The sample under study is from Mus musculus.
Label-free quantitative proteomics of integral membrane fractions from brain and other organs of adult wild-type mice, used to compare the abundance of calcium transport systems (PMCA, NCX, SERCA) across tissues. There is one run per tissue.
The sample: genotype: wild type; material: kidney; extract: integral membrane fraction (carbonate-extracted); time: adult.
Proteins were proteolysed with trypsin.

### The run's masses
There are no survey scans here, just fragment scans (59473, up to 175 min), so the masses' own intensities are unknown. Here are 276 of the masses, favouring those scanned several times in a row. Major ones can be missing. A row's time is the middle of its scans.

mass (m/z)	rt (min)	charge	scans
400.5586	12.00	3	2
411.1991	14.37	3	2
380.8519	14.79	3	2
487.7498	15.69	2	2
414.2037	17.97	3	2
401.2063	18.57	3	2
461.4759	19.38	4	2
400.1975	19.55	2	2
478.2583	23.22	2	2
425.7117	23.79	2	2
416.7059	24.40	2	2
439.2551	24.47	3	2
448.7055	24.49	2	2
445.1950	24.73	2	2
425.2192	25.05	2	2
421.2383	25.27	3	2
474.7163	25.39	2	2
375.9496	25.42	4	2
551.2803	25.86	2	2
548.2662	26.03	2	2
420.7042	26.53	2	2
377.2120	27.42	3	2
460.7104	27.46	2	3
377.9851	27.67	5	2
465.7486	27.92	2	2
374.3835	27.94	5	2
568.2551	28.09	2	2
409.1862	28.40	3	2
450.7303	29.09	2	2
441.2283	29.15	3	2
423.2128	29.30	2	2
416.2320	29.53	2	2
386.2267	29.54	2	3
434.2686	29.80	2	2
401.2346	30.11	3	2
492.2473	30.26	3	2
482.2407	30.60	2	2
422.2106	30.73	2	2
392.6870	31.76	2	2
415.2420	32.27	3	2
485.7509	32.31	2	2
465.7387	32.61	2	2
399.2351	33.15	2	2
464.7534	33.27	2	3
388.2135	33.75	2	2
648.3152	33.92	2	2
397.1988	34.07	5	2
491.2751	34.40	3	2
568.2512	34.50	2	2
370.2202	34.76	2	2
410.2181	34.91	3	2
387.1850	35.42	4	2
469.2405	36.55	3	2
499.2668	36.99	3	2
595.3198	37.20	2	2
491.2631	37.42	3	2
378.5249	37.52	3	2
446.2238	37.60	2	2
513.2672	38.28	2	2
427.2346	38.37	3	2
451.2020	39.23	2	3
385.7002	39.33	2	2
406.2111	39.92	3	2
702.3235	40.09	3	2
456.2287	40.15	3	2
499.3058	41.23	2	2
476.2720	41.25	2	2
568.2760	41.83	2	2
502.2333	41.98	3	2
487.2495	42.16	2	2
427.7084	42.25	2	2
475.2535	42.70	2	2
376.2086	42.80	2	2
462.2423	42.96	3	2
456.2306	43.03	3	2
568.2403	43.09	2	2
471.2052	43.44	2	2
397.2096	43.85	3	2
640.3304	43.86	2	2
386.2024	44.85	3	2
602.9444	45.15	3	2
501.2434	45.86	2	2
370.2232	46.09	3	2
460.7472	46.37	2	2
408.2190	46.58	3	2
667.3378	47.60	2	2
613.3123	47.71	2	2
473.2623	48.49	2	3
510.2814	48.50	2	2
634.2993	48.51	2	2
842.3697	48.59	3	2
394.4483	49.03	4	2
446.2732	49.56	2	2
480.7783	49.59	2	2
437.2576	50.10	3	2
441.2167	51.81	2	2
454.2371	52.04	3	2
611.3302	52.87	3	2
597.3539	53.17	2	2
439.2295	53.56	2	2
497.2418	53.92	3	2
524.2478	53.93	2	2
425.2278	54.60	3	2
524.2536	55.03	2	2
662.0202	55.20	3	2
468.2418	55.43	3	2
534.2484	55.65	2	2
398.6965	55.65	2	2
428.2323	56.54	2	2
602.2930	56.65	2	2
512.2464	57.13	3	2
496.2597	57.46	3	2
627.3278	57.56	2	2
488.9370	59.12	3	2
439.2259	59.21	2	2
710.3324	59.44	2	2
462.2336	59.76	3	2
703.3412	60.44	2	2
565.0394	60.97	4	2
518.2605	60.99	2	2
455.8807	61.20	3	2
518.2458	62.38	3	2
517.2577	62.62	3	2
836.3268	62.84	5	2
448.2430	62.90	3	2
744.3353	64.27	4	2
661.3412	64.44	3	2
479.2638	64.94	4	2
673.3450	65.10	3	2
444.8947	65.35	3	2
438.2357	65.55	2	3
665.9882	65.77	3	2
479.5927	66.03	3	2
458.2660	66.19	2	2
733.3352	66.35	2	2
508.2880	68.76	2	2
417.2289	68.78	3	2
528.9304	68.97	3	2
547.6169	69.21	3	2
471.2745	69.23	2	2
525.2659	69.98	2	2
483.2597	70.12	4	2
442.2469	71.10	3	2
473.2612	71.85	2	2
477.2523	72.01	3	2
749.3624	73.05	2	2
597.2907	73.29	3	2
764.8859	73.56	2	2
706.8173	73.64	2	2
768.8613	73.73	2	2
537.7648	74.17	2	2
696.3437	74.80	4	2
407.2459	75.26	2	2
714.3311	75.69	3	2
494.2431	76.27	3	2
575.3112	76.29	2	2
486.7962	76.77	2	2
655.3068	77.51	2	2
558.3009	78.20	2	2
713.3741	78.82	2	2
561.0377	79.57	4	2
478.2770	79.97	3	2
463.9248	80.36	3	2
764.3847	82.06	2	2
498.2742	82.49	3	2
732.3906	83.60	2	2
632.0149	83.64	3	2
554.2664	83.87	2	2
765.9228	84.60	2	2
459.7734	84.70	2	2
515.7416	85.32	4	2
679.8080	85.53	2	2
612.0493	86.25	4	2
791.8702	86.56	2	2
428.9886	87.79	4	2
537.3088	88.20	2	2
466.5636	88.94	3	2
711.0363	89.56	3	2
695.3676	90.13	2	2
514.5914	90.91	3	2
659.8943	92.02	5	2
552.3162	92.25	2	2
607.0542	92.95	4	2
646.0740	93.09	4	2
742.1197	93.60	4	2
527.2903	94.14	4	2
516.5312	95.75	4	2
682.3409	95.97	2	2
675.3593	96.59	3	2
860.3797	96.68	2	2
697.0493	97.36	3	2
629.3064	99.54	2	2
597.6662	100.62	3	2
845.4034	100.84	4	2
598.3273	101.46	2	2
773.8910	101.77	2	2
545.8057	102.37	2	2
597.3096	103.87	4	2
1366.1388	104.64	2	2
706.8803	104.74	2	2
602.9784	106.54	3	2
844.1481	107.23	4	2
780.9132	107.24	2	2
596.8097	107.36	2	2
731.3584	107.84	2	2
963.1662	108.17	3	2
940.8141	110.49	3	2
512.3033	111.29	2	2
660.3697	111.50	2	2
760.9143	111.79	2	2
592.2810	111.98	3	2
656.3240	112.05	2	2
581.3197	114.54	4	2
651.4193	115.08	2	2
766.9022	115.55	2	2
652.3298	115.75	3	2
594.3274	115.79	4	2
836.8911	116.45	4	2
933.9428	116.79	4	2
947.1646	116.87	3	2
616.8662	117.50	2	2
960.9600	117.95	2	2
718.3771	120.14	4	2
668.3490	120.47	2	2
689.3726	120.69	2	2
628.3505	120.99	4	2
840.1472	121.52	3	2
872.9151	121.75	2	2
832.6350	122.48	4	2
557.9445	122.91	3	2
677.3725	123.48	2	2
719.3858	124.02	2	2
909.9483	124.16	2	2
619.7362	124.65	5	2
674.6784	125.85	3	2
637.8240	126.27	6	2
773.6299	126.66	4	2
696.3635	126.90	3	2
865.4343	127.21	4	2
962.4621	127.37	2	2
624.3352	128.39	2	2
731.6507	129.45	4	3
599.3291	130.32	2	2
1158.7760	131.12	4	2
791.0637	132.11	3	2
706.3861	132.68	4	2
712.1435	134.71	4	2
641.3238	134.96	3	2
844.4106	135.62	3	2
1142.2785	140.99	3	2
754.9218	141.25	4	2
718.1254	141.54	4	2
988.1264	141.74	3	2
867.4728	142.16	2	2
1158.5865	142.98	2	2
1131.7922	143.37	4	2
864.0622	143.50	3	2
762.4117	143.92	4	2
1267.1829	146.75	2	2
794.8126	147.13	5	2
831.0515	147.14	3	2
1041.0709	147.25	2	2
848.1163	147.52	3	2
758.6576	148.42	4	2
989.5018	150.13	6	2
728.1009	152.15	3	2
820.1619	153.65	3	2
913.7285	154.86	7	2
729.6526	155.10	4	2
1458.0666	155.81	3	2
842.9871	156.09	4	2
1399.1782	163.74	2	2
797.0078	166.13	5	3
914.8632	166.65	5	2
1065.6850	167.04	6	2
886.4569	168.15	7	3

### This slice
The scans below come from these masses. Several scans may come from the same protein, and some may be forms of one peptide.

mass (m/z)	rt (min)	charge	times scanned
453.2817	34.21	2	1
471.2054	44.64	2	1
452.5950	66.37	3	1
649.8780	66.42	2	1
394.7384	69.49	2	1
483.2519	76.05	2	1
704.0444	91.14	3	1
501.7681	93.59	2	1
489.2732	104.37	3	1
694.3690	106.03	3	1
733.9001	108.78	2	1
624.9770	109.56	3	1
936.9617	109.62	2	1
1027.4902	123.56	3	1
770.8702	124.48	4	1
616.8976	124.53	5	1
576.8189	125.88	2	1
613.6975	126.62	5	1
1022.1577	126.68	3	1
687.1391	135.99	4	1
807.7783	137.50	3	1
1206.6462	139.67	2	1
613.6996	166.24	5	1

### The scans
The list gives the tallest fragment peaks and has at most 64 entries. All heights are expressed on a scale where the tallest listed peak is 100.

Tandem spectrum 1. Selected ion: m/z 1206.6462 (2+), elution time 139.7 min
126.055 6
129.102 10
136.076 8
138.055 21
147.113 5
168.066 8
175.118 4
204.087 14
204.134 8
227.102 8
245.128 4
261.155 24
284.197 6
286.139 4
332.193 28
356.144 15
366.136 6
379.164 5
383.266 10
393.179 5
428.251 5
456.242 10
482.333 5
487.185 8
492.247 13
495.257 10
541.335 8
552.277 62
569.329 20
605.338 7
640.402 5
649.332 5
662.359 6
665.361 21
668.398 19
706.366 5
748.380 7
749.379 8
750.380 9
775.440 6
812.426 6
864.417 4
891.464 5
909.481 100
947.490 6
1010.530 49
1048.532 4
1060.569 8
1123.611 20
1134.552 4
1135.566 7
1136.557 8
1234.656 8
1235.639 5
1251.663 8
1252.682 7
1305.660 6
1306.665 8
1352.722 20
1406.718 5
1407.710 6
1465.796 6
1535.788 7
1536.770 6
Fragment assignments:
147.11 y1 +K
204.13 y2 +G
261.16 y3 +G
332.19 y4 +A
495.26 y5 +Y
552.28 y6 +G
665.36 y7 +I
812.43 y8 +F
909.48 y9 +P
1010.53 y10 +T
1123.61 y11 +L
1251.66 y12 +Q
1352.72 y13 +T
1465.80 y14 +I
286.14 b3 +GEV
456.24 b5 +GL
569.33 b6 +L
668.40 b7 +V
947.49 b9 +C(triox)K
1060.57 b10 +I
129.10 y1-18
1234.66 y12-17
428.25 a5
541.34 a6
640.40 a7
245.13 internal PF
284.20 internal GLL
379.16 internal VC(triox)K
383.27 internal VGLL
393.18 internal C(triox)KI
492.25 internal LVC(triox)K
649.33 internal PFIGYA
136.08 imm. Y
Best candidate: GEVGLLVC(triox)KITQLTPFIGYAGGK - 35%

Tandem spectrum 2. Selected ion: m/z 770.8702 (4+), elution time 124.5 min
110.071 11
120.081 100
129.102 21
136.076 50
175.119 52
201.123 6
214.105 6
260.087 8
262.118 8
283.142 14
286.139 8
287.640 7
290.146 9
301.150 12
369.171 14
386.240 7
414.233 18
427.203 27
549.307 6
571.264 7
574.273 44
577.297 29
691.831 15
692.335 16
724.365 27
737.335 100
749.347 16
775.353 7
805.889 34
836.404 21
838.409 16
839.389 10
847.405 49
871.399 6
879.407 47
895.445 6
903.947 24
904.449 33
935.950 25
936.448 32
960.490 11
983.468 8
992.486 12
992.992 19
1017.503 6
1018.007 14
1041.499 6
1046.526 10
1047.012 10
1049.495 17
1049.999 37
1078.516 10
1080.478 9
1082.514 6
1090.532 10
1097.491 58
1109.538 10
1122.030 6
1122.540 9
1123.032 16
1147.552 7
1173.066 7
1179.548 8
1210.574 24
Fragment assignments:
175.12 y1 +R
290.15 y2 +D
427.20 y3 +H
214.11 y3^2
574.27 y4 +F
287.64 y4^2
737.34 y5 +Y
369.17 y5^2
836.40 y6 +V
983.47 y7 +F
691.83 y10^2 +REN
749.35 y11^2 +D
805.89 y12^2 +I
879.41 y13^2 +M(ox)
935.95 y14^2 +L
1050.00 y16^2 +DL
1078.52 y17^2 +G
1122.03 y18^2 +S
301.15 b3 +KGD
414.23 b4 +I
577.30 b5 +Y
724.37 b6 +F
838.41 b7 +N
1097.49 b10 +SGD
1210.57 b11 +L
992.49 b17^2
1049.50 b18^2 +N
1123.03 b19^2 +F
847.41 y13-64^2
903.95 y14-64^2
1018.01 y16-64^2
1041.50 y16-17^2
283.14 b3-18
386.24 a4
549.31 a5
260.09 internal SGD
262.12 internal FN
286.14 internal GDI
110.07 imm. H
120.08 imm. F
136.08 imm. Y
692.34 y10^2 iso1
904.45 y14-64^2 iso1
936.45 y14^2 iso1
992.99 b17^2 iso1
1122.54 y18^2 iso1
Best candidate: KGDIYFNSGDLLM(ox)IDRENFVYFHDR - 99%

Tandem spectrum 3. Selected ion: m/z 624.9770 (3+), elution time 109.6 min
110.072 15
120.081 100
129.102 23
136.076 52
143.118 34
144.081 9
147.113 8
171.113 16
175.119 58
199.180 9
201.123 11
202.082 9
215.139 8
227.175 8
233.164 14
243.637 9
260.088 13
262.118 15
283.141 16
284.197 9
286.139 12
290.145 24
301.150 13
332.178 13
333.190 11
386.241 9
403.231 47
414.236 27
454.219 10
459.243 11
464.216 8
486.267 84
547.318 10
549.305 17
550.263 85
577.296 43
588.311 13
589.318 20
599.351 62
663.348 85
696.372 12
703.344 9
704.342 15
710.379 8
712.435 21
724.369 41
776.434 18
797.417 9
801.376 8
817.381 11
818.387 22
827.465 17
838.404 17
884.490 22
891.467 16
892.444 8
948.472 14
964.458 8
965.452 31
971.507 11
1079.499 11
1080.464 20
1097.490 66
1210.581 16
Compared with scan 2, the neutral mass is about 1207.54 Da lighter. Shared peaks include scan 2's b4, b5, b6, b7, b10, b11, y1 and y2. Shifted by that mass, divided by the ion's charge: that scan's y14^2 to 332.18 (y5^2 here).
Fragment assignments:
175.12 y1 +R
290.15 y2 +D
403.23 y3 +I
550.26 y4 +M(ox)
663.35 y5 +L
332.18 y5^2
776.43 y6 +L
891.47 y7 +D
948.47 y8 +G
301.15 b3 +KGD
414.24 b4 +I
577.30 b5 +Y
724.37 b6 +F
838.40 b7 +N
1097.49 b10 +SGD
1210.58 b11 +L
486.27 y4-64
599.35 y5-64
712.44 y6-64
827.47 y7-64
884.49 y8-64
283.14 b3-18
454.22 b8-18^2
964.46 b9-18
965.45 b9-17
1080.46 b10-17
386.24 a4
549.31 a5
696.37 a6
199.18 internal LL-28
202.08 internal NS
227.18 internal LL
260.09 internal SGD
262.12 internal FN
286.14 internal GDI
120.08 imm. F
136.08 imm. Y
Best candidate: KGDIYFNSGDLLM(ox)IDR - 99%

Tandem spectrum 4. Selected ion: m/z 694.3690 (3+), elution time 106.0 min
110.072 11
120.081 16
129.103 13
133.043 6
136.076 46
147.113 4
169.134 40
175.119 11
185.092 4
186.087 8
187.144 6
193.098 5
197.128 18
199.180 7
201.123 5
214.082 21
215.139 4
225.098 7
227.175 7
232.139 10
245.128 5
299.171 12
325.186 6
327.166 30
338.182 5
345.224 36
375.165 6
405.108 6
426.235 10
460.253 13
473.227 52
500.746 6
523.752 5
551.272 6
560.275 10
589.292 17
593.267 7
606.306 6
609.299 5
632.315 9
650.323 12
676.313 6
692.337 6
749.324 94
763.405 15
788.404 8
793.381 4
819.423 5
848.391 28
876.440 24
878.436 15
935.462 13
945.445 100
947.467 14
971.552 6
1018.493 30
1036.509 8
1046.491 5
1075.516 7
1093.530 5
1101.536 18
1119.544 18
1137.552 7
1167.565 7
Fragment assignments:
147.11 y1 +K
606.31 y5
819.42 y7 +GK(fo)
876.44 y8 +G
947.47 y9 +A
1167.57 y11 +GY
215.14 b2 +IT
971.55 b9
129.10 y1-18
589.29 y5-17
1093.53 y10-17
632.32 y12-17^2
197.13 b2-18
325.19 b3-18
187.14 a2
186.09 internal AGG
120.08 imm. F
136.08 imm. Y
Best candidate: ITQLTPFIGYAGGK(fo)TQTEK - 40%

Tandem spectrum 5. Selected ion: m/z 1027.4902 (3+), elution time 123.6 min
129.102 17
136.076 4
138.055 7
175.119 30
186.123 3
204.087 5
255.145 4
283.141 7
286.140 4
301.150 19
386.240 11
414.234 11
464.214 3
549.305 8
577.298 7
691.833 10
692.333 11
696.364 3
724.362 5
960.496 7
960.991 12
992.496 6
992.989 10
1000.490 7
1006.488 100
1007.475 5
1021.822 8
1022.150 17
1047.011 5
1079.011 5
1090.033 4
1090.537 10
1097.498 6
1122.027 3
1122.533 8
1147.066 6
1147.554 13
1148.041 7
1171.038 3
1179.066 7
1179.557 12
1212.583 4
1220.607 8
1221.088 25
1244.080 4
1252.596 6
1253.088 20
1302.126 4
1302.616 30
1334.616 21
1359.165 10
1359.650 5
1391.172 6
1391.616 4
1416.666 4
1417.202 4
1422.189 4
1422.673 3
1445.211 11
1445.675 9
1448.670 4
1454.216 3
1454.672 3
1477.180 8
The same neutral mass as scan 2, in a different charge state. Recurring here: scan 2's b4, b5, b6, b10, b17^2, y1, y10^2 and y18^2.
Fragment assignments:
175.12 y1 +R
691.83 y10^2
1122.03 y18^2
1179.07 y19^2 +N
1252.60 y20^2 +F
186.12 b2 +KG
301.15 b3 +D
414.23 b4 +I
577.30 b5 +Y
724.36 b6 +F
1097.50 b10
992.50 b17^2
1090.03 y18-64^2
1244.08 y20-17^2
283.14 b3-18
386.24 a4
549.31 a5
1021.82 precursor-17^3
286.14 internal GDI
136.08 imm. Y
692.33 y10^2 iso1
992.99 b17^2 iso1
1022.15 precursor-17^3 iso1
1122.53 y18^2 iso1
Best candidate: KGDIYFNSGDLLM(ox)IDRENFVYFHDR - 90%

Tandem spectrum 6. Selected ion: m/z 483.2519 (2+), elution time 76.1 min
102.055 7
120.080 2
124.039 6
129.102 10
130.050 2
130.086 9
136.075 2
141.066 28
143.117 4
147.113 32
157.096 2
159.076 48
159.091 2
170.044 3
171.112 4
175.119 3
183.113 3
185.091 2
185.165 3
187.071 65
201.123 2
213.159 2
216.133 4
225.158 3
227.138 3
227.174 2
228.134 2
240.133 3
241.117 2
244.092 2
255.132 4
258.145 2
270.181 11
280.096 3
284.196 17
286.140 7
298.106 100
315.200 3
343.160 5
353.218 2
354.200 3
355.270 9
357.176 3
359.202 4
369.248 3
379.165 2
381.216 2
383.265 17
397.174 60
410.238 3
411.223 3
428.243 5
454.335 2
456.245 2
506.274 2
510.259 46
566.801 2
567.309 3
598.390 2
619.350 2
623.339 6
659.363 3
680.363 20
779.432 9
Fragment assignments:
147.11 y1 +K
298.11 y2 +C(triox)
397.17 y3 +V
510.26 y4 +L
623.34 y5 +L
680.36 y6 +G
779.43 y7 +V
187.07 b2 +GE
286.14 b3 +V
343.16 b4 +G
456.25 b5 +L
129.10 y1-18
130.09 y1-17
280.10 y2-18
379.17 y3-18
159.08 a2
258.15 a3
143.12 internal GL-28
157.10 internal VG
171.11 internal GL
185.17 internal LV-28
213.16 internal LV
227.17 internal LL
270.18 internal VGL
284.20 internal GLL
383.27 internal VGLL
102.06 imm. E
Best candidate: GEVGLLVC(triox)K - 90%

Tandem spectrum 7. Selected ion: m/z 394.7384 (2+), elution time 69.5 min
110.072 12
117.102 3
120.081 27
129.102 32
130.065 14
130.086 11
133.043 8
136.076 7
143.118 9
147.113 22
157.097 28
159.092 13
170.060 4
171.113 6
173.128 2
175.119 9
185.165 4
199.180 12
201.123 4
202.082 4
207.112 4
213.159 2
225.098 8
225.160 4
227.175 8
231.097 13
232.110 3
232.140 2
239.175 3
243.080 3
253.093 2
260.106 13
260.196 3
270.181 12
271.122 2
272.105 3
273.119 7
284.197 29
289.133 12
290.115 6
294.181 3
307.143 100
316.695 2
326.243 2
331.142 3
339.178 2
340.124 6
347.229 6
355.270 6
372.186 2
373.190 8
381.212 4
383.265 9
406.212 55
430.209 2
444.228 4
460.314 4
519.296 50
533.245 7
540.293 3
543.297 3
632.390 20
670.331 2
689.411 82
Fragment assignments:
147.11 y1 +K
307.14 y2 +C(cam)
406.21 y3 +V
519.30 y4 +L
316.70 y5^2 +L
157.10 b2 +VG
270.18 b3 +L
383.27 b4 +L
130.09 y1-17
289.13 y2-18
290.12 y2-17
129.10 a2
355.27 a4
143.12 internal GL-28
171.11 internal GL
185.17 internal LV-28
199.18 internal LL-28
213.16 internal LV
227.18 internal LL
232.11 internal VC(cam)-28
260.11 internal VC(cam)
284.20 internal GLL
326.24 internal LLV
373.19 internal LVC(cam)
133.04 imm. C(cam)
Best candidate: VGLLVC(cam)K - 99%

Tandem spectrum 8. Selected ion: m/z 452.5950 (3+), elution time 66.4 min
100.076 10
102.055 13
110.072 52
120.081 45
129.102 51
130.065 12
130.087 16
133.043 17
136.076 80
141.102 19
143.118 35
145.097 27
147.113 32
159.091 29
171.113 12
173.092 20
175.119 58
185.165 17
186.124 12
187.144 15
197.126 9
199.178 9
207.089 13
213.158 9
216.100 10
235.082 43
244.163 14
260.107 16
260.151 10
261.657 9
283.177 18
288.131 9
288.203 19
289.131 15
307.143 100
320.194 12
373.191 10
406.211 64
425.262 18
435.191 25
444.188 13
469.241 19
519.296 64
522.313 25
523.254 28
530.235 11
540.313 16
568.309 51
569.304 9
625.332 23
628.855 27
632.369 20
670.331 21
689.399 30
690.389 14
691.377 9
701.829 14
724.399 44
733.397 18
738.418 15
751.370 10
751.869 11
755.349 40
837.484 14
Relative to scan 7, the neutral mass is about 567.30 Da heavier. Recurring here: that scan's y1, y2, y3 and y4. Moved by the same mass: that scan's b2 to 724.40 (b7 here), b3 to 837.48 (b8 here).
Fragment assignments:
147.11 y1 +K
307.14 y2 +C(cam)
406.21 y3 +V
519.30 y4 +L
260.15 y4^2
689.40 y6 +GL
628.86 y11^2
197.13 b2 +VP
568.31 b5 +K(cam)GE
724.40 b7 +VG
837.48 b8 +L
129.10 y1-18
130.09 y1-17
289.13 y2-18
540.31 a5
373.19 internal LVC(cam)
469.24 internal PK(cam)GE
625.33 internal PK(cam)GEVG
102.06 imm. E
133.04 imm. C(cam)
Best candidate: VPK(cam)GEVGLLVC(cam)K - 60%; VPKGE(cam)VGLLVC(cam)K - 15%
Positional isomers that this scan does not fully resolve.

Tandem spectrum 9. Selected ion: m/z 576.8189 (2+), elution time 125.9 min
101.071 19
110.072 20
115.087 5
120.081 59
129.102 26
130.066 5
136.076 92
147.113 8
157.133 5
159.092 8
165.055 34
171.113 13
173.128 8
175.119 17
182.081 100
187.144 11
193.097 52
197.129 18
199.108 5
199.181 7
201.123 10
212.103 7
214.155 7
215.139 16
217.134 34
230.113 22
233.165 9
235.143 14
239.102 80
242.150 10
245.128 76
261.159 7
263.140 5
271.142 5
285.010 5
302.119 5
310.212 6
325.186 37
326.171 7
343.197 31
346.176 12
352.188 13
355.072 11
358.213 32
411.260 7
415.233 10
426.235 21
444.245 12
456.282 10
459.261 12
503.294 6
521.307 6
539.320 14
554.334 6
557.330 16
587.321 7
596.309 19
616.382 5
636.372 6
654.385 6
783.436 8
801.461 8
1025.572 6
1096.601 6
Fragment assignments:
182.08 y1 +Y
239.10 y2 +G
352.19 y3 +I
596.31 y5 +PF
215.14 b2 +IT
343.20 b3 +Q
456.28 b4 +L
557.33 b5 +T
654.39 b6 +P
801.46 b7 +F
197.13 b2-18
325.19 b3-18
326.17 b3-17
539.32 b5-18
636.37 b6-18
783.44 b7-18
187.14 a2
171.11 internal IG
199.11 internal TP
212.10 internal TQ-18
214.16 internal QL-28
217.13 internal PF-28
230.11 internal TQ
233.17 internal FI-28
242.15 internal QL
245.13 internal PF
261.16 internal FI
346.18 internal TPF
358.21 internal PFI
415.23 internal PFIG
444.25 internal TQLT
459.26 internal LTPF
101.07 imm. Q
120.08 imm. F
136.08 imm. Y
Best candidate: ITQLTPFIGY - 99%

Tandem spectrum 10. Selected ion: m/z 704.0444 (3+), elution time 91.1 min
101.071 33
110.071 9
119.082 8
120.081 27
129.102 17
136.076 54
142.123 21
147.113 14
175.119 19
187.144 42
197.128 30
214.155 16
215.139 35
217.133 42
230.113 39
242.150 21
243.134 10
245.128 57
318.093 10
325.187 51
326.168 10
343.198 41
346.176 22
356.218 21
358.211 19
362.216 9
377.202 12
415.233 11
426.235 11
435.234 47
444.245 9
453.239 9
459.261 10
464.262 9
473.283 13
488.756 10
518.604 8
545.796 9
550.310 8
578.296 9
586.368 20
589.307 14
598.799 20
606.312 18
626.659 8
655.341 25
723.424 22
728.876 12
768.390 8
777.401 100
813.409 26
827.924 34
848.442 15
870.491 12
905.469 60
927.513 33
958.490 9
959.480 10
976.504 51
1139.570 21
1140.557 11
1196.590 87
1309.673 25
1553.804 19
Against scan 9, the neutral mass is about 957.49 Da heavier. Recurring here: that scan's b2 and b3. Shifted by that mass: that scan's y1 to 1139.57 (y10 here), y2 to 1196.59 (y11 here), y3 to 1309.67 (y12 here), y5 to 1553.80 (y14 here).
Fragment assignments:
147.11 y1 +K
377.20 y3 +TE
606.31 y5 +TQ
848.44 y7 +GK(cam)
905.47 y8 +G
453.24 y8^2
976.50 y9 +A
488.76 y9^2
1139.57 y10 +Y
1196.59 y11 +G
598.80 y11^2
1309.67 y12 +I
655.34 y12^2
728.88 y13^2 +F
1553.80 y14 +P
777.40 y14^2
827.92 y15^2 +T
215.14 b2 +IT
343.20 b3 +Q
129.10 y1-18
958.49 y9-18
959.48 y9-17
768.39 y14-18^2
197.13 b2-18
325.19 b3-18
326.17 b3-17
187.14 a2
214.16 internal QL-28
217.13 internal PF-28
230.11 internal TQ
242.15 internal QL
245.13 internal PF
346.18 internal TPF
358.21 internal PFI
415.23 internal PFIG
444.25 internal TQLT
459.26 internal LTPF
578.30 internal PFIGY
101.07 imm. Q
120.08 imm. F
136.08 imm. Y
Best candidate: ITQLTPFIGYAGGK(cam)TQTEK - 75%

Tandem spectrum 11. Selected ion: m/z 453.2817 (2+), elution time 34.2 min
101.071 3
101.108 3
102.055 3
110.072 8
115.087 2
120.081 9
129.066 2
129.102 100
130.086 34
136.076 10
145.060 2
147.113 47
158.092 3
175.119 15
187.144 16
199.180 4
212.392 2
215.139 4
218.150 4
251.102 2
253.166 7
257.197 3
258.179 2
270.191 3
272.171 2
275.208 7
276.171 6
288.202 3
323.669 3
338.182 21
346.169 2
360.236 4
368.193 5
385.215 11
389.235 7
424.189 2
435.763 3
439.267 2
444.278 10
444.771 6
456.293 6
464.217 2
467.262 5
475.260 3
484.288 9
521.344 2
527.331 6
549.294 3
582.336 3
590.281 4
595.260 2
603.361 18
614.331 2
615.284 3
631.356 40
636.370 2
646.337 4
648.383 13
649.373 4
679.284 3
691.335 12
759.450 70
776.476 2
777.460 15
Fragment assignments:
147.11 y1 +K
275.21 y2 +K
521.34 y4 +VF
636.37 y5 +D
270.19 b2 +LR
385.22 b3 +D
484.29 b4 +V
631.36 b5 +F
759.45 b6 +K
129.10 y1-18
130.09 y1-17
257.20 y2-18
258.18 y2-17
253.17 b2-17
368.19 b3-17
467.26 b4-17
614.33 b5-17
456.29 a4
603.36 a5
444.28 precursor-18^2
444.77 precursor-17^2
276.17 internal FK
101.11 imm. K
120.08 imm. F
Best candidate: LRDVFKK - 98%

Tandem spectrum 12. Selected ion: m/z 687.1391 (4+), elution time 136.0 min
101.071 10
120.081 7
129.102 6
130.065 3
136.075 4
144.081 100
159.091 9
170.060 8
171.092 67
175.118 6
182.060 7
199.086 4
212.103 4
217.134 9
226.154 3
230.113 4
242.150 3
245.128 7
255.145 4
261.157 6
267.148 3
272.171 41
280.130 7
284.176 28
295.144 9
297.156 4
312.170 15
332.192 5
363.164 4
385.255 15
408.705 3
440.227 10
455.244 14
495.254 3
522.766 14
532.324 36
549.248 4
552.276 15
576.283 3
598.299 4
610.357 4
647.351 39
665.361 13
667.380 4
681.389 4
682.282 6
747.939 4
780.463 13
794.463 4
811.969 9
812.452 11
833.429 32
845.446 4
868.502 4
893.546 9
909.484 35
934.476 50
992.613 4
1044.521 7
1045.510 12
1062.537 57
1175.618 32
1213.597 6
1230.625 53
Fragment assignments:
261.16 y3 +GGK
332.19 y4 +A
495.25 y5 +Y
552.28 y6 +G
665.36 y7 +I
909.48 y9 +PF
455.24 y9^2
610.36 b6
667.38 b7 +G
780.46 b8 +L
893.55 b9 +L
992.61 b10 +V
747.94 b14^2
811.97 b15^2 +Q
868.50 b16^2 +L
129.10 y1-18
101.07 imm. Q
120.08 imm. F
136.08 imm. Y
Best candidate: VPKGEVGLLVC(cam)KITQLTPFIGYAGGK - 99%

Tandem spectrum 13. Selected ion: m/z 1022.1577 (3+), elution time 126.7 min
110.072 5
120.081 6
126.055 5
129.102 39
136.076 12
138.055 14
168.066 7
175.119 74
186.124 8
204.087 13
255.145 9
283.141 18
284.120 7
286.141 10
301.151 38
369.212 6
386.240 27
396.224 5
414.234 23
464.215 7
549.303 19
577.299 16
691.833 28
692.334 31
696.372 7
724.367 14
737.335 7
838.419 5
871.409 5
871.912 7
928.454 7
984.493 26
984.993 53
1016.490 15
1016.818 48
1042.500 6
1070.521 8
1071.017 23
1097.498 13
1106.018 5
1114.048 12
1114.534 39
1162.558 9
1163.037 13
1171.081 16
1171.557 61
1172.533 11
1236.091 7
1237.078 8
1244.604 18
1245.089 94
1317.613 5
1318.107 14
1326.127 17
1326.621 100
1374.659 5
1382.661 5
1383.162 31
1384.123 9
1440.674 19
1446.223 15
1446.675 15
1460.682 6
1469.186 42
Against scan 5, this peptide measures about 16.00 Da lighter. Recurring here: that scan's b2, b3, b4, b5, b6, b10, y1 and y10^2. Shifted by that mass, divided by the ion's charge: that scan's b17^2 to 984.49, y18^2 to 1114.05, y20^2 to 1244.60.
Fragment assignments:
175.12 y1 +R
737.34 y5
1382.66 y10
691.83 y10^2
871.41 y13^2 +MID
1070.52 y17^2
1114.05 y18^2 +S
1244.60 y20^2 +FN
1326.13 y21^2 +Y
186.12 b2 +KG
301.15 b3 +D
414.23 b4 +I
577.30 b5 +Y
724.37 b6 +F
838.42 b7 +N
1097.50 b10 +SGD
984.49 b17^2
1162.56 y19-17^2
1236.09 y20-17^2
1317.61 y21-17^2
283.14 b3-18
284.12 b3-17
396.22 b4-18
1106.02 b19-18^2
386.24 a4
549.30 a5
696.37 a6
1016.49 precursor-17^3
286.14 internal GDI
110.07 imm. H
120.08 imm. F
136.08 imm. Y
692.33 y10^2 iso1
871.91 y13^2 iso1
984.99 b17^2 iso1
1016.82 precursor-17^3 iso1
1318.11 y21-17^2 iso1
Best candidate: KGDIYFNSGDLLMIDRENFVYFHDR - 99%

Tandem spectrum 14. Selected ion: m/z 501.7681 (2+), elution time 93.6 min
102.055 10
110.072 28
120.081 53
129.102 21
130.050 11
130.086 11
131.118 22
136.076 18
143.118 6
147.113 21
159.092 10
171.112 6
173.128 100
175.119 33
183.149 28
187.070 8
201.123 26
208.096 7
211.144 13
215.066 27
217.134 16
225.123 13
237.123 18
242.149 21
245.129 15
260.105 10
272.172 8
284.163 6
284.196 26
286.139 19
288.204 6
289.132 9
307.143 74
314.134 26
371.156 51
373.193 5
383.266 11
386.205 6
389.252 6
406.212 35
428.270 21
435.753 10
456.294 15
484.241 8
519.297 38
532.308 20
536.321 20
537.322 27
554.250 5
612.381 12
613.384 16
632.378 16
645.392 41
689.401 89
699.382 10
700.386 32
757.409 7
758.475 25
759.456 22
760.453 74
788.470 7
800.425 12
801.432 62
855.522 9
Compared with scan 7, the neutral mass is about 214.06 Da heavier. Recurring here: scan 7's y1, y2, y3 and y4. Moved by the same mass: that scan's b2 to 371.16 (b4 here), b3 to 484.24 (b5 here).
Fragment assignments:
147.11 y1 +K
307.14 y2 +C(cam)
406.21 y3 +V
519.30 y4 +L
632.38 y5 +L
689.40 y6 +G
788.47 y7 +V
215.07 b2 +(fo)-GE
314.13 b3 +V
371.16 b4 +G
484.24 b5 +L
129.10 y1-18
130.09 y1-17
289.13 y2-18
187.07 a2
286.14 a3
284.20 internal GLL
373.19 internal LVC(cam)
383.27 internal VGLL
102.06 imm. E
Best candidate: (fo)-GEVGLLVC(cam)K - 90%

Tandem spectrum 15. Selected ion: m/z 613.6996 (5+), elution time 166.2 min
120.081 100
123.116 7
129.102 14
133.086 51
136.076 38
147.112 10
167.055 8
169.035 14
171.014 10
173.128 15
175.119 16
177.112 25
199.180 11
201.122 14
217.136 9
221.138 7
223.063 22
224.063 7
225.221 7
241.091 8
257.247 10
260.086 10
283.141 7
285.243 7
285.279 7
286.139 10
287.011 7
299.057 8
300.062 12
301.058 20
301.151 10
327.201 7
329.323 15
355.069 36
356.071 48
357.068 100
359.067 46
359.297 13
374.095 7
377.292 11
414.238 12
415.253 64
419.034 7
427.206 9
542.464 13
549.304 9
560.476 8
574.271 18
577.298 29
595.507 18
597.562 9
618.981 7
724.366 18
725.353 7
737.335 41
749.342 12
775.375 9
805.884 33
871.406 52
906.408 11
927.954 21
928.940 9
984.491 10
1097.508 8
The same neutral mass as scan 13, at another charge, but 40 min later. Recurring here: scan 13's b4, b5, b6, b10, b17^2, y1, y5 and y13^2.
Fragment assignments:
175.12 y1 +R
427.21 y3 +HD
574.27 y4 +F
737.34 y5 +Y
749.34 y11^2
805.88 y12^2 +I
871.41 y13^2 +M
927.95 y14^2 +L
618.98 y14^3
301.15 b3 +KGD
414.24 b4 +I
577.30 b5 +Y
724.37 b6 +F
1097.51 b10
984.49 b17^2
283.14 b3-18
775.38 b14-18^2
549.30 a5
260.09 internal SGD
286.14 internal GDI
120.08 imm. F
136.08 imm. Y
Best candidate: KGDIYFNSGDLLMIDRENFVYFHDR - 99%

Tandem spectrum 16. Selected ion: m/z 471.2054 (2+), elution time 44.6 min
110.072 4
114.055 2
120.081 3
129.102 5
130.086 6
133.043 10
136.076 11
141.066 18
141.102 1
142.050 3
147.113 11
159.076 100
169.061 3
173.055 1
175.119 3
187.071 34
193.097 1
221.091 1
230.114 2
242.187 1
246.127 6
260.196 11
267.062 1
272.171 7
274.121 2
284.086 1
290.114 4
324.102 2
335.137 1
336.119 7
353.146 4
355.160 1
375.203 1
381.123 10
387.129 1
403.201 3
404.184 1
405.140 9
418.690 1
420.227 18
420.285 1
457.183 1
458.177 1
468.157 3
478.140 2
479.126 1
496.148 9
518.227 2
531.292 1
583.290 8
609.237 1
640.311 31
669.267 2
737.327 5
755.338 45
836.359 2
Fragment assignments:
147.11 y1 +K
260.20 y2 +I
420.23 y3 +C(cam)
583.29 y4 +Y
640.31 y5 +G
755.34 y6 +N(deam)
187.07 b2 +DA
129.10 y1-18
130.09 y1-17
242.19 y2-18
403.20 y3-17
169.06 b2-18
284.09 b3-18
159.08 a2
173.06 internal N(deam)G
193.10 internal GY-28
221.09 internal GY
246.13 internal C(cam)I-28
274.12 internal C(cam)I
324.10 internal YC(cam)
336.12 internal N(deam)GY
381.12 internal GYC(cam)
496.15 internal N(deam)GYC(cam)
133.04 imm. C(cam)
136.08 imm. Y
Best candidate: DAN(deam)GYC(cam)IK - 99%

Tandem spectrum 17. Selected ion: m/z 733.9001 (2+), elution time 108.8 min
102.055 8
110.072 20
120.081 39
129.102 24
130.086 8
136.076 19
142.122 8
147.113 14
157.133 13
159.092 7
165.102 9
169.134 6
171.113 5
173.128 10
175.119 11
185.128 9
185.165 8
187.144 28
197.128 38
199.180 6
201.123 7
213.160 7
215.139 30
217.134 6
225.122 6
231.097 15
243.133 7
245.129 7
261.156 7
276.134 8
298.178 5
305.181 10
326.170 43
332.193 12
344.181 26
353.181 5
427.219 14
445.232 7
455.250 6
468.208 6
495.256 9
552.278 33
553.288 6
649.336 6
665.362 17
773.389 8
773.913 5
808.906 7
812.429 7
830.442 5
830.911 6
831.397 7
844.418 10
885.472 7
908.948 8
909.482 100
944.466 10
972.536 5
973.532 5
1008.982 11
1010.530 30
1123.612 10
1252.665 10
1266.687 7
Against scan 12, this peptide measures about 1278.74 Da lighter. Recurring here: scan 12's y3, y4, y5, y6, y7, y9 and y9^2.
Fragment assignments:
147.11 y1 +K
261.16 y3 +GG
332.19 y4 +A
495.26 y5 +Y
552.28 y6 +G
665.36 y7 +I
812.43 y8 +F
909.48 y9 +P
455.25 y9^2
1010.53 y10 +T
1123.61 y11 +L
1252.67 y12 +Q(deam)
215.14 b2 +IT
344.18 b3 +Q(deam)
972.54 b9
129.10 y1-18
130.09 y1-17
197.13 b2-18
326.17 b3-18
187.14 a2
171.11 internal IG
217.13 internal PF-28
231.10 internal TQ(deam)
243.13 internal Q(deam)L
245.13 internal PF
445.23 internal TQ(deam)LT
649.34 internal PFIGYA
120.08 imm. F
136.08 imm. Y
973.53 b9 iso1
Best candidate: ITQ(deam)LTPFIGYAGGK - 99%

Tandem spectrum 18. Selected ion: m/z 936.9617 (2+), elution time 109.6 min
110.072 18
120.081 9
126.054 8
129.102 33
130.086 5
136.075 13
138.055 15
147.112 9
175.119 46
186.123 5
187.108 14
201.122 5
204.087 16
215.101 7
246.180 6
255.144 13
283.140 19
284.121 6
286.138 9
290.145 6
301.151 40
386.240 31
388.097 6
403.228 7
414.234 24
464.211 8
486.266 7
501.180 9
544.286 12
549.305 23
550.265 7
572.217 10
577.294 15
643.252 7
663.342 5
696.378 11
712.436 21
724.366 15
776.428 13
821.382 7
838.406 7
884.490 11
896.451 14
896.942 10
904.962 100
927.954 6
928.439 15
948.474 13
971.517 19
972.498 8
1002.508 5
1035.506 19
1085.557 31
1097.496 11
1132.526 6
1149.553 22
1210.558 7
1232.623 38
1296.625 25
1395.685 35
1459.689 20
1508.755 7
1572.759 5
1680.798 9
Same neutral mass as scan 3, at another charge and at about the same time. Recurring here: scan 3's b11, y1, y2, y3, y4, y5, y6 and y8.
Fragment assignments:
175.12 y1 +R
290.15 y2 +D
403.23 y3 +I
550.27 y4 +M(ox)
663.34 y5 +L
776.43 y6 +L
948.47 y8 +GD
1035.51 y9 +S
1149.55 y10 +N
1296.63 y11 +F
1459.69 y12 +Y
1572.76 y13 +I
186.12 b2 +KG
301.15 b3 +D
414.23 b4 +I
577.29 b5 +Y
724.37 b6 +F
838.41 b7 +N
1097.50 b10 +SGD
1210.56 b11 +L
486.27 y4-64
712.44 y6-64
971.52 y9-64
1085.56 y10-64
1132.53 y10-17
1232.62 y11-64
1395.69 y12-64
283.14 b3-18
284.12 b3-17
821.38 b7-17
1680.80 b15-18
386.24 a4
549.31 a5
904.96 precursor-64^2
927.95 precursor-18^2
928.44 precursor-17^2
286.14 internal GDI
120.08 imm. F
136.08 imm. Y
Best candidate: KGDIYFNSGDLLM(ox)IDR - 99%

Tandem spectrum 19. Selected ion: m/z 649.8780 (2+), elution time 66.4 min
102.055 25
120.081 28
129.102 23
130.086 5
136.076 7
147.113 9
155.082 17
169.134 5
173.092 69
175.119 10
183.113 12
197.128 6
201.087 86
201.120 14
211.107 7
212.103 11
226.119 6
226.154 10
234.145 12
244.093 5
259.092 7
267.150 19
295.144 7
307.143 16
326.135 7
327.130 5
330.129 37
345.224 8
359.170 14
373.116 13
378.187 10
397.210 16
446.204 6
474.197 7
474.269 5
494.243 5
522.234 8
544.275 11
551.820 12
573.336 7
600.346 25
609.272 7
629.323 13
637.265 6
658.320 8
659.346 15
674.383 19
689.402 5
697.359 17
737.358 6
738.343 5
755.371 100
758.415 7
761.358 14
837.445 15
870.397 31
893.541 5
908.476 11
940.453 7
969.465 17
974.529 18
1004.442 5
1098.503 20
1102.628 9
Against scan 7, this peptide measures about 510.28 Da heavier. Shared peaks include that scan's y1 and y2. Moved by the same mass: that scan's b4 to 893.54 (b9 here).
Fragment assignments:
147.11 y1 +K
307.14 y2 +C(cam)
689.40 y6
974.53 y9 +GEV
1102.63 y10 +K
551.82 y10^2
600.35 y11^2 +P
197.13 b2 +VP
893.54 b9
129.10 y1-18
130.09 y1-17
169.13 a2
102.06 imm. E
Best candidate: VPKGEVGLLVC(cam)K - 90%
Likely interfering peptide: AEEVDPNFYSK/2 at m/z 649.80, with b2 201.09, y2 234.15, b3 330.13, y3 397.21, y4 544.28, y5 658.32, y6 755.37, y7 870.40, y8 969.47, y9 1098.50

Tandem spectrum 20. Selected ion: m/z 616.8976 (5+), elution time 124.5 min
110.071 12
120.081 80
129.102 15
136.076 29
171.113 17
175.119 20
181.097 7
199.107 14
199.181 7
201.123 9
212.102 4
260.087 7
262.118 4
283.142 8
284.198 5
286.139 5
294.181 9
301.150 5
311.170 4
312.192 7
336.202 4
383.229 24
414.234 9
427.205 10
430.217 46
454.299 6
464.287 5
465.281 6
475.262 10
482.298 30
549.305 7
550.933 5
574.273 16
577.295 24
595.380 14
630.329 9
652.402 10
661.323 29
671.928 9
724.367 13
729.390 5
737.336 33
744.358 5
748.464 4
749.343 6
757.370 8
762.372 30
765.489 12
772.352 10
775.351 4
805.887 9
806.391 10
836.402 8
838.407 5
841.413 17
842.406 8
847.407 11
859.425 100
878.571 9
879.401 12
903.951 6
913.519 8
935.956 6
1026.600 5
Same neutral mass as scan 2, in a different charge state and at about the same time. Recurring here: that scan's y3, y4, y5, y6, y11^2, y12^2, y13^2 and y14^2.
Fragment assignments:
175.12 y1 +R
427.21 y3 +HD
574.27 y4 +F
737.34 y5 +Y
836.40 y6 +V
749.34 y11^2
805.89 y12^2 +I
879.40 y13^2 +M(ox)
935.96 y14^2 +L
301.15 b3 +KGD
414.23 b4 +I
577.30 b5 +Y
724.37 b6 +F
838.41 b7 +N
847.41 y13-64^2
903.95 y14-64^2
283.14 b3-18
199.11 b4-17^2
549.31 a5
260.09 internal SGD
286.14 internal GDI
110.07 imm. H
120.08 imm. F
136.08 imm. Y
806.39 y12^2 iso1
Best candidate: KGDIYFNSGDLLM(ox)IDRENFVYFHDR - 99%

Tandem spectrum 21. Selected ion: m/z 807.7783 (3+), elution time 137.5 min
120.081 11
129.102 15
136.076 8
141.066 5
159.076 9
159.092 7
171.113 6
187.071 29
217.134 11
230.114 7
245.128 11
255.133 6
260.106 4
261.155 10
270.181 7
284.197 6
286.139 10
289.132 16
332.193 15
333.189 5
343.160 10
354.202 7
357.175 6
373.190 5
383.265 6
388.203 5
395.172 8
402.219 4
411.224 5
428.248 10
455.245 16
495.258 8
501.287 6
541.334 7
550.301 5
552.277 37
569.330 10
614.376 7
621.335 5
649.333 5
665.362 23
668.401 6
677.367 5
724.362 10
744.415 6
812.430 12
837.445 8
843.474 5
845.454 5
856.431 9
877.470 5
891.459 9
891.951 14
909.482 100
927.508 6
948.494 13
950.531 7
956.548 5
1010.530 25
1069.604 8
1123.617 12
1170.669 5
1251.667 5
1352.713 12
Against scan 12, this peptide measures about 324.21 Da lighter. The peaks in common include scan 12's y3, y4, y5, y6, y7, y9 and y9^2. Moved by the same mass: that scan's b6 to 286.14 (b3 here), b7 to 343.16 (b4 here), b9 to 569.33 (b6 here), b10 to 668.40 (b7 here).
Fragment assignments:
261.16 y3 +GGK
332.19 y4 +A
495.26 y5 +Y
552.28 y6 +G
665.36 y7 +I
333.19 y7^2
812.43 y8 +F
909.48 y9 +P
455.25 y9^2
1010.53 y10 +T
1123.62 y11 +L
1251.67 y12 +Q
1352.71 y13 +T
877.47 y16^2 +C(cam)KI
187.07 b2 +GE
286.14 b3 +V
343.16 b4 +G
569.33 b6 +LL
668.40 b7 +V
1069.60 b10 +C(cam)KI
1170.67 b11 +T
129.10 y1-18
159.08 a2
541.33 a6
171.11 internal GL
217.13 internal PF-28
230.11 internal TQ
245.13 internal PF
260.11 internal VC(cam)
270.18 internal VGL
284.20 internal GLL
289.13 internal C(cam)K
373.19 internal LVC(cam)
383.27 internal VGLL
388.20 internal VC(cam)K
402.22 internal C(cam)KI
501.29 internal LVC(cam)K
649.33 internal PFIGYA
120.08 imm. F
136.08 imm. Y
Best candidate: GEVGLLVC(cam)KITQLTPFIGYAGGK - 99%

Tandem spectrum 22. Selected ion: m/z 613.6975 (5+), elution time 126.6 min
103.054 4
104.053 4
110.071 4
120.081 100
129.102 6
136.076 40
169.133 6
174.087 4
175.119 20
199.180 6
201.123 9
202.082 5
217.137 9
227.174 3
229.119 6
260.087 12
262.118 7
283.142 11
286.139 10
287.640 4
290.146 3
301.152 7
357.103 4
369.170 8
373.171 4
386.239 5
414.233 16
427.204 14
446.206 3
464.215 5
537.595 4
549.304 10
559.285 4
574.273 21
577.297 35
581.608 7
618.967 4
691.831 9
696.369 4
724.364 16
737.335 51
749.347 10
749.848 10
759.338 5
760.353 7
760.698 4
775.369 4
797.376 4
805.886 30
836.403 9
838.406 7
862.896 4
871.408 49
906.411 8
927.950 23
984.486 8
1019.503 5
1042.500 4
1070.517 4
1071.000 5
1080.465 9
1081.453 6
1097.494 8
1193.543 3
Same neutral mass as scan 13, in a different charge state and at about the same time. Recurring here: scan 13's b7, b10, b17^2, y1, y5, y10^2, y13^2 and y17^2.
Fragment assignments:
175.12 y1 +R
290.15 y2 +D
427.20 y3 +H
574.27 y4 +F
287.64 y4^2
737.34 y5 +Y
369.17 y5^2
836.40 y6 +V
691.83 y10^2
749.35 y11^2 +D
805.89 y12^2 +I
537.60 y12^3
871.41 y13^2 +M
927.95 y14^2 +L
618.97 y14^3
1070.52 y17^2 +GDL
301.15 b3 +KGD
414.23 b4 +I
577.30 b5 +Y
724.36 b6 +F
838.41 b7 +N
1097.49 b10 +SGD
984.49 b17^2
797.38 y12-17^2
862.90 y13-17^2
283.14 b3-18
559.29 b5-18
1080.47 b10-17
1193.54 b11-17
386.24 a4
549.30 a5
696.37 a6
174.09 internal NS-28
199.18 internal LL-28
201.12 internal DI-28
202.08 internal NS
227.17 internal LL
229.12 internal DI
260.09 internal SGD
262.12 internal FN
286.14 internal GDI
373.17 internal SGDL
104.05 imm. M
110.07 imm. H
120.08 imm. F
136.08 imm. Y
749.85 y11^2 iso1
Best candidate: KGDIYFNSGDLLMIDRENFVYFHDR - 99%

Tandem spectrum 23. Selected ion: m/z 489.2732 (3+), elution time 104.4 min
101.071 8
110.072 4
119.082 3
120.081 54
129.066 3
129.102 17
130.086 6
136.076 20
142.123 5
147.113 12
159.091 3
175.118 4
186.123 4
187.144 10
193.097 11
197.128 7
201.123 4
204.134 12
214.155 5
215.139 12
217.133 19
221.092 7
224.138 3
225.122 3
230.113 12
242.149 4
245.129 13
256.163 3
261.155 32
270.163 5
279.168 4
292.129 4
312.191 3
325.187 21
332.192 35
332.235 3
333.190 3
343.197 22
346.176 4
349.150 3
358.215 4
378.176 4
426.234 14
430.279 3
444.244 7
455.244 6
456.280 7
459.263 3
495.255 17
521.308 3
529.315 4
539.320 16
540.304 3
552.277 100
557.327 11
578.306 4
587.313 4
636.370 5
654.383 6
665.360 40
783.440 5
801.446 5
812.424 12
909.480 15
Compared with scan 17, this peptide measures about 0.99 Da lighter. Recurring here: that scan's y3, y4, y5, y6, y7, y8, y9 and y9^2. Shifted by that mass: that scan's b3 to 343.20.
Fragment assignments:
147.11 y1 +K
204.13 y2 +G
261.16 y3 +G
332.19 y4 +A
495.26 y5 +Y
552.28 y6 +G
665.36 y7 +I
812.42 y8 +F
909.48 y9 +P
455.24 y9^2
215.14 b2 +IT
343.20 b3 +Q
456.28 b4 +L
557.33 b5 +T
654.38 b6 +P
801.45 b7 +F
129.10 y1-18
130.09 y1-17
186.12 y2-18
197.13 b2-18
325.19 b3-18
539.32 b5-18
540.30 b5-17
636.37 b6-18
783.44 b7-18
187.14 a2
129.07 internal AG
193.10 internal GY-28
214.16 internal QL-28
217.13 internal PF-28
221.09 internal GY
230.11 internal TQ
242.15 internal QL
245.13 internal PF
292.13 internal GYA
312.19 internal LTP
346.18 internal TPF
349.15 internal GYAG
444.24 internal TQLT
101.07 imm. Q
120.08 imm. F
136.08 imm. Y
Best candidate: ITQLTPFIGYAGGK - 99%

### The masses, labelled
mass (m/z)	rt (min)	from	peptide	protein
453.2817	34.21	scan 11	LRDVFKK	Slc27a2
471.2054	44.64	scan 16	DAN(deam)GYC(cam)IK	Slc27a2
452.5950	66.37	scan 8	VPK(cam)GEVGLLVC(cam)K (uncertain)	Slc27a2, if the peptide is right
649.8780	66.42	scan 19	VPKGEVGLLVC(cam)K	Slc27a2
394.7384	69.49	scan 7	VGLLVC(cam)K	Slc27a2
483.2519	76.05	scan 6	GEVGLLVC(triox)K	Slc27a2
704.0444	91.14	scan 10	ITQLTPFIGYAGGK(cam)TQTEK (uncertain)	Slc27a2, if the peptide is right
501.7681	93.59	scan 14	(fo)-GEVGLLVC(cam)K	Slc27a2
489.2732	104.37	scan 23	ITQLTPFIGYAGGK	Slc27a2
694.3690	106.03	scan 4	ITQLTPFIGYAGGK(fo)TQTEK (only a guess)	Slc27a2, if the peptide is right
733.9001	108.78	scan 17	ITQ(deam)LTPFIGYAGGK	Slc27a2
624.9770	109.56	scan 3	KGDIYFNSGDLLM(ox)IDR	Slc27a2
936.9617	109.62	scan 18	KGDIYFNSGDLLM(ox)IDR	Slc27a2
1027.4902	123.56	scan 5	KGDIYFNSGDLLM(ox)IDRENFVYFHDR	Slc27a2
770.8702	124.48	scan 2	KGDIYFNSGDLLM(ox)IDRENFVYFHDR	Slc27a2
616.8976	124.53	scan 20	KGDIYFNSGDLLM(ox)IDRENFVYFHDR	Slc27a2
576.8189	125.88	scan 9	ITQLTPFIGY	Slc27a2
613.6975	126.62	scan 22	KGDIYFNSGDLLMIDRENFVYFHDR	Slc27a2
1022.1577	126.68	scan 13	KGDIYFNSGDLLMIDRENFVYFHDR	Slc27a2
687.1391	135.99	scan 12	VPKGEVGLLVC(cam)KITQLTPFIGYAGGK	Slc27a2
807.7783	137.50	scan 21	GEVGLLVC(cam)KITQLTPFIGYAGGK	Slc27a2
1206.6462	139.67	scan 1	GEVGLLVC(triox)KITQLTPFIGYAGGK (only a guess)	Slc27a2, if the peptide is right
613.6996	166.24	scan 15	KGDIYFNSGDLLMIDRENFVYFHDR	Slc27a2

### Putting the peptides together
- Scans 2, 3, 5, 6, 7, 9, 11, 12, 13, 14, 15, 16, 17, 18, 19, 20, 21, 22 and 23: 11 peptides of Long-chain fatty acid transport protein 2 (Slc27a2, O35488). These scans cover residues 409-442 and 450-480 of its 620 residues. Scans 1, 4, 8 and 10 may belong here too.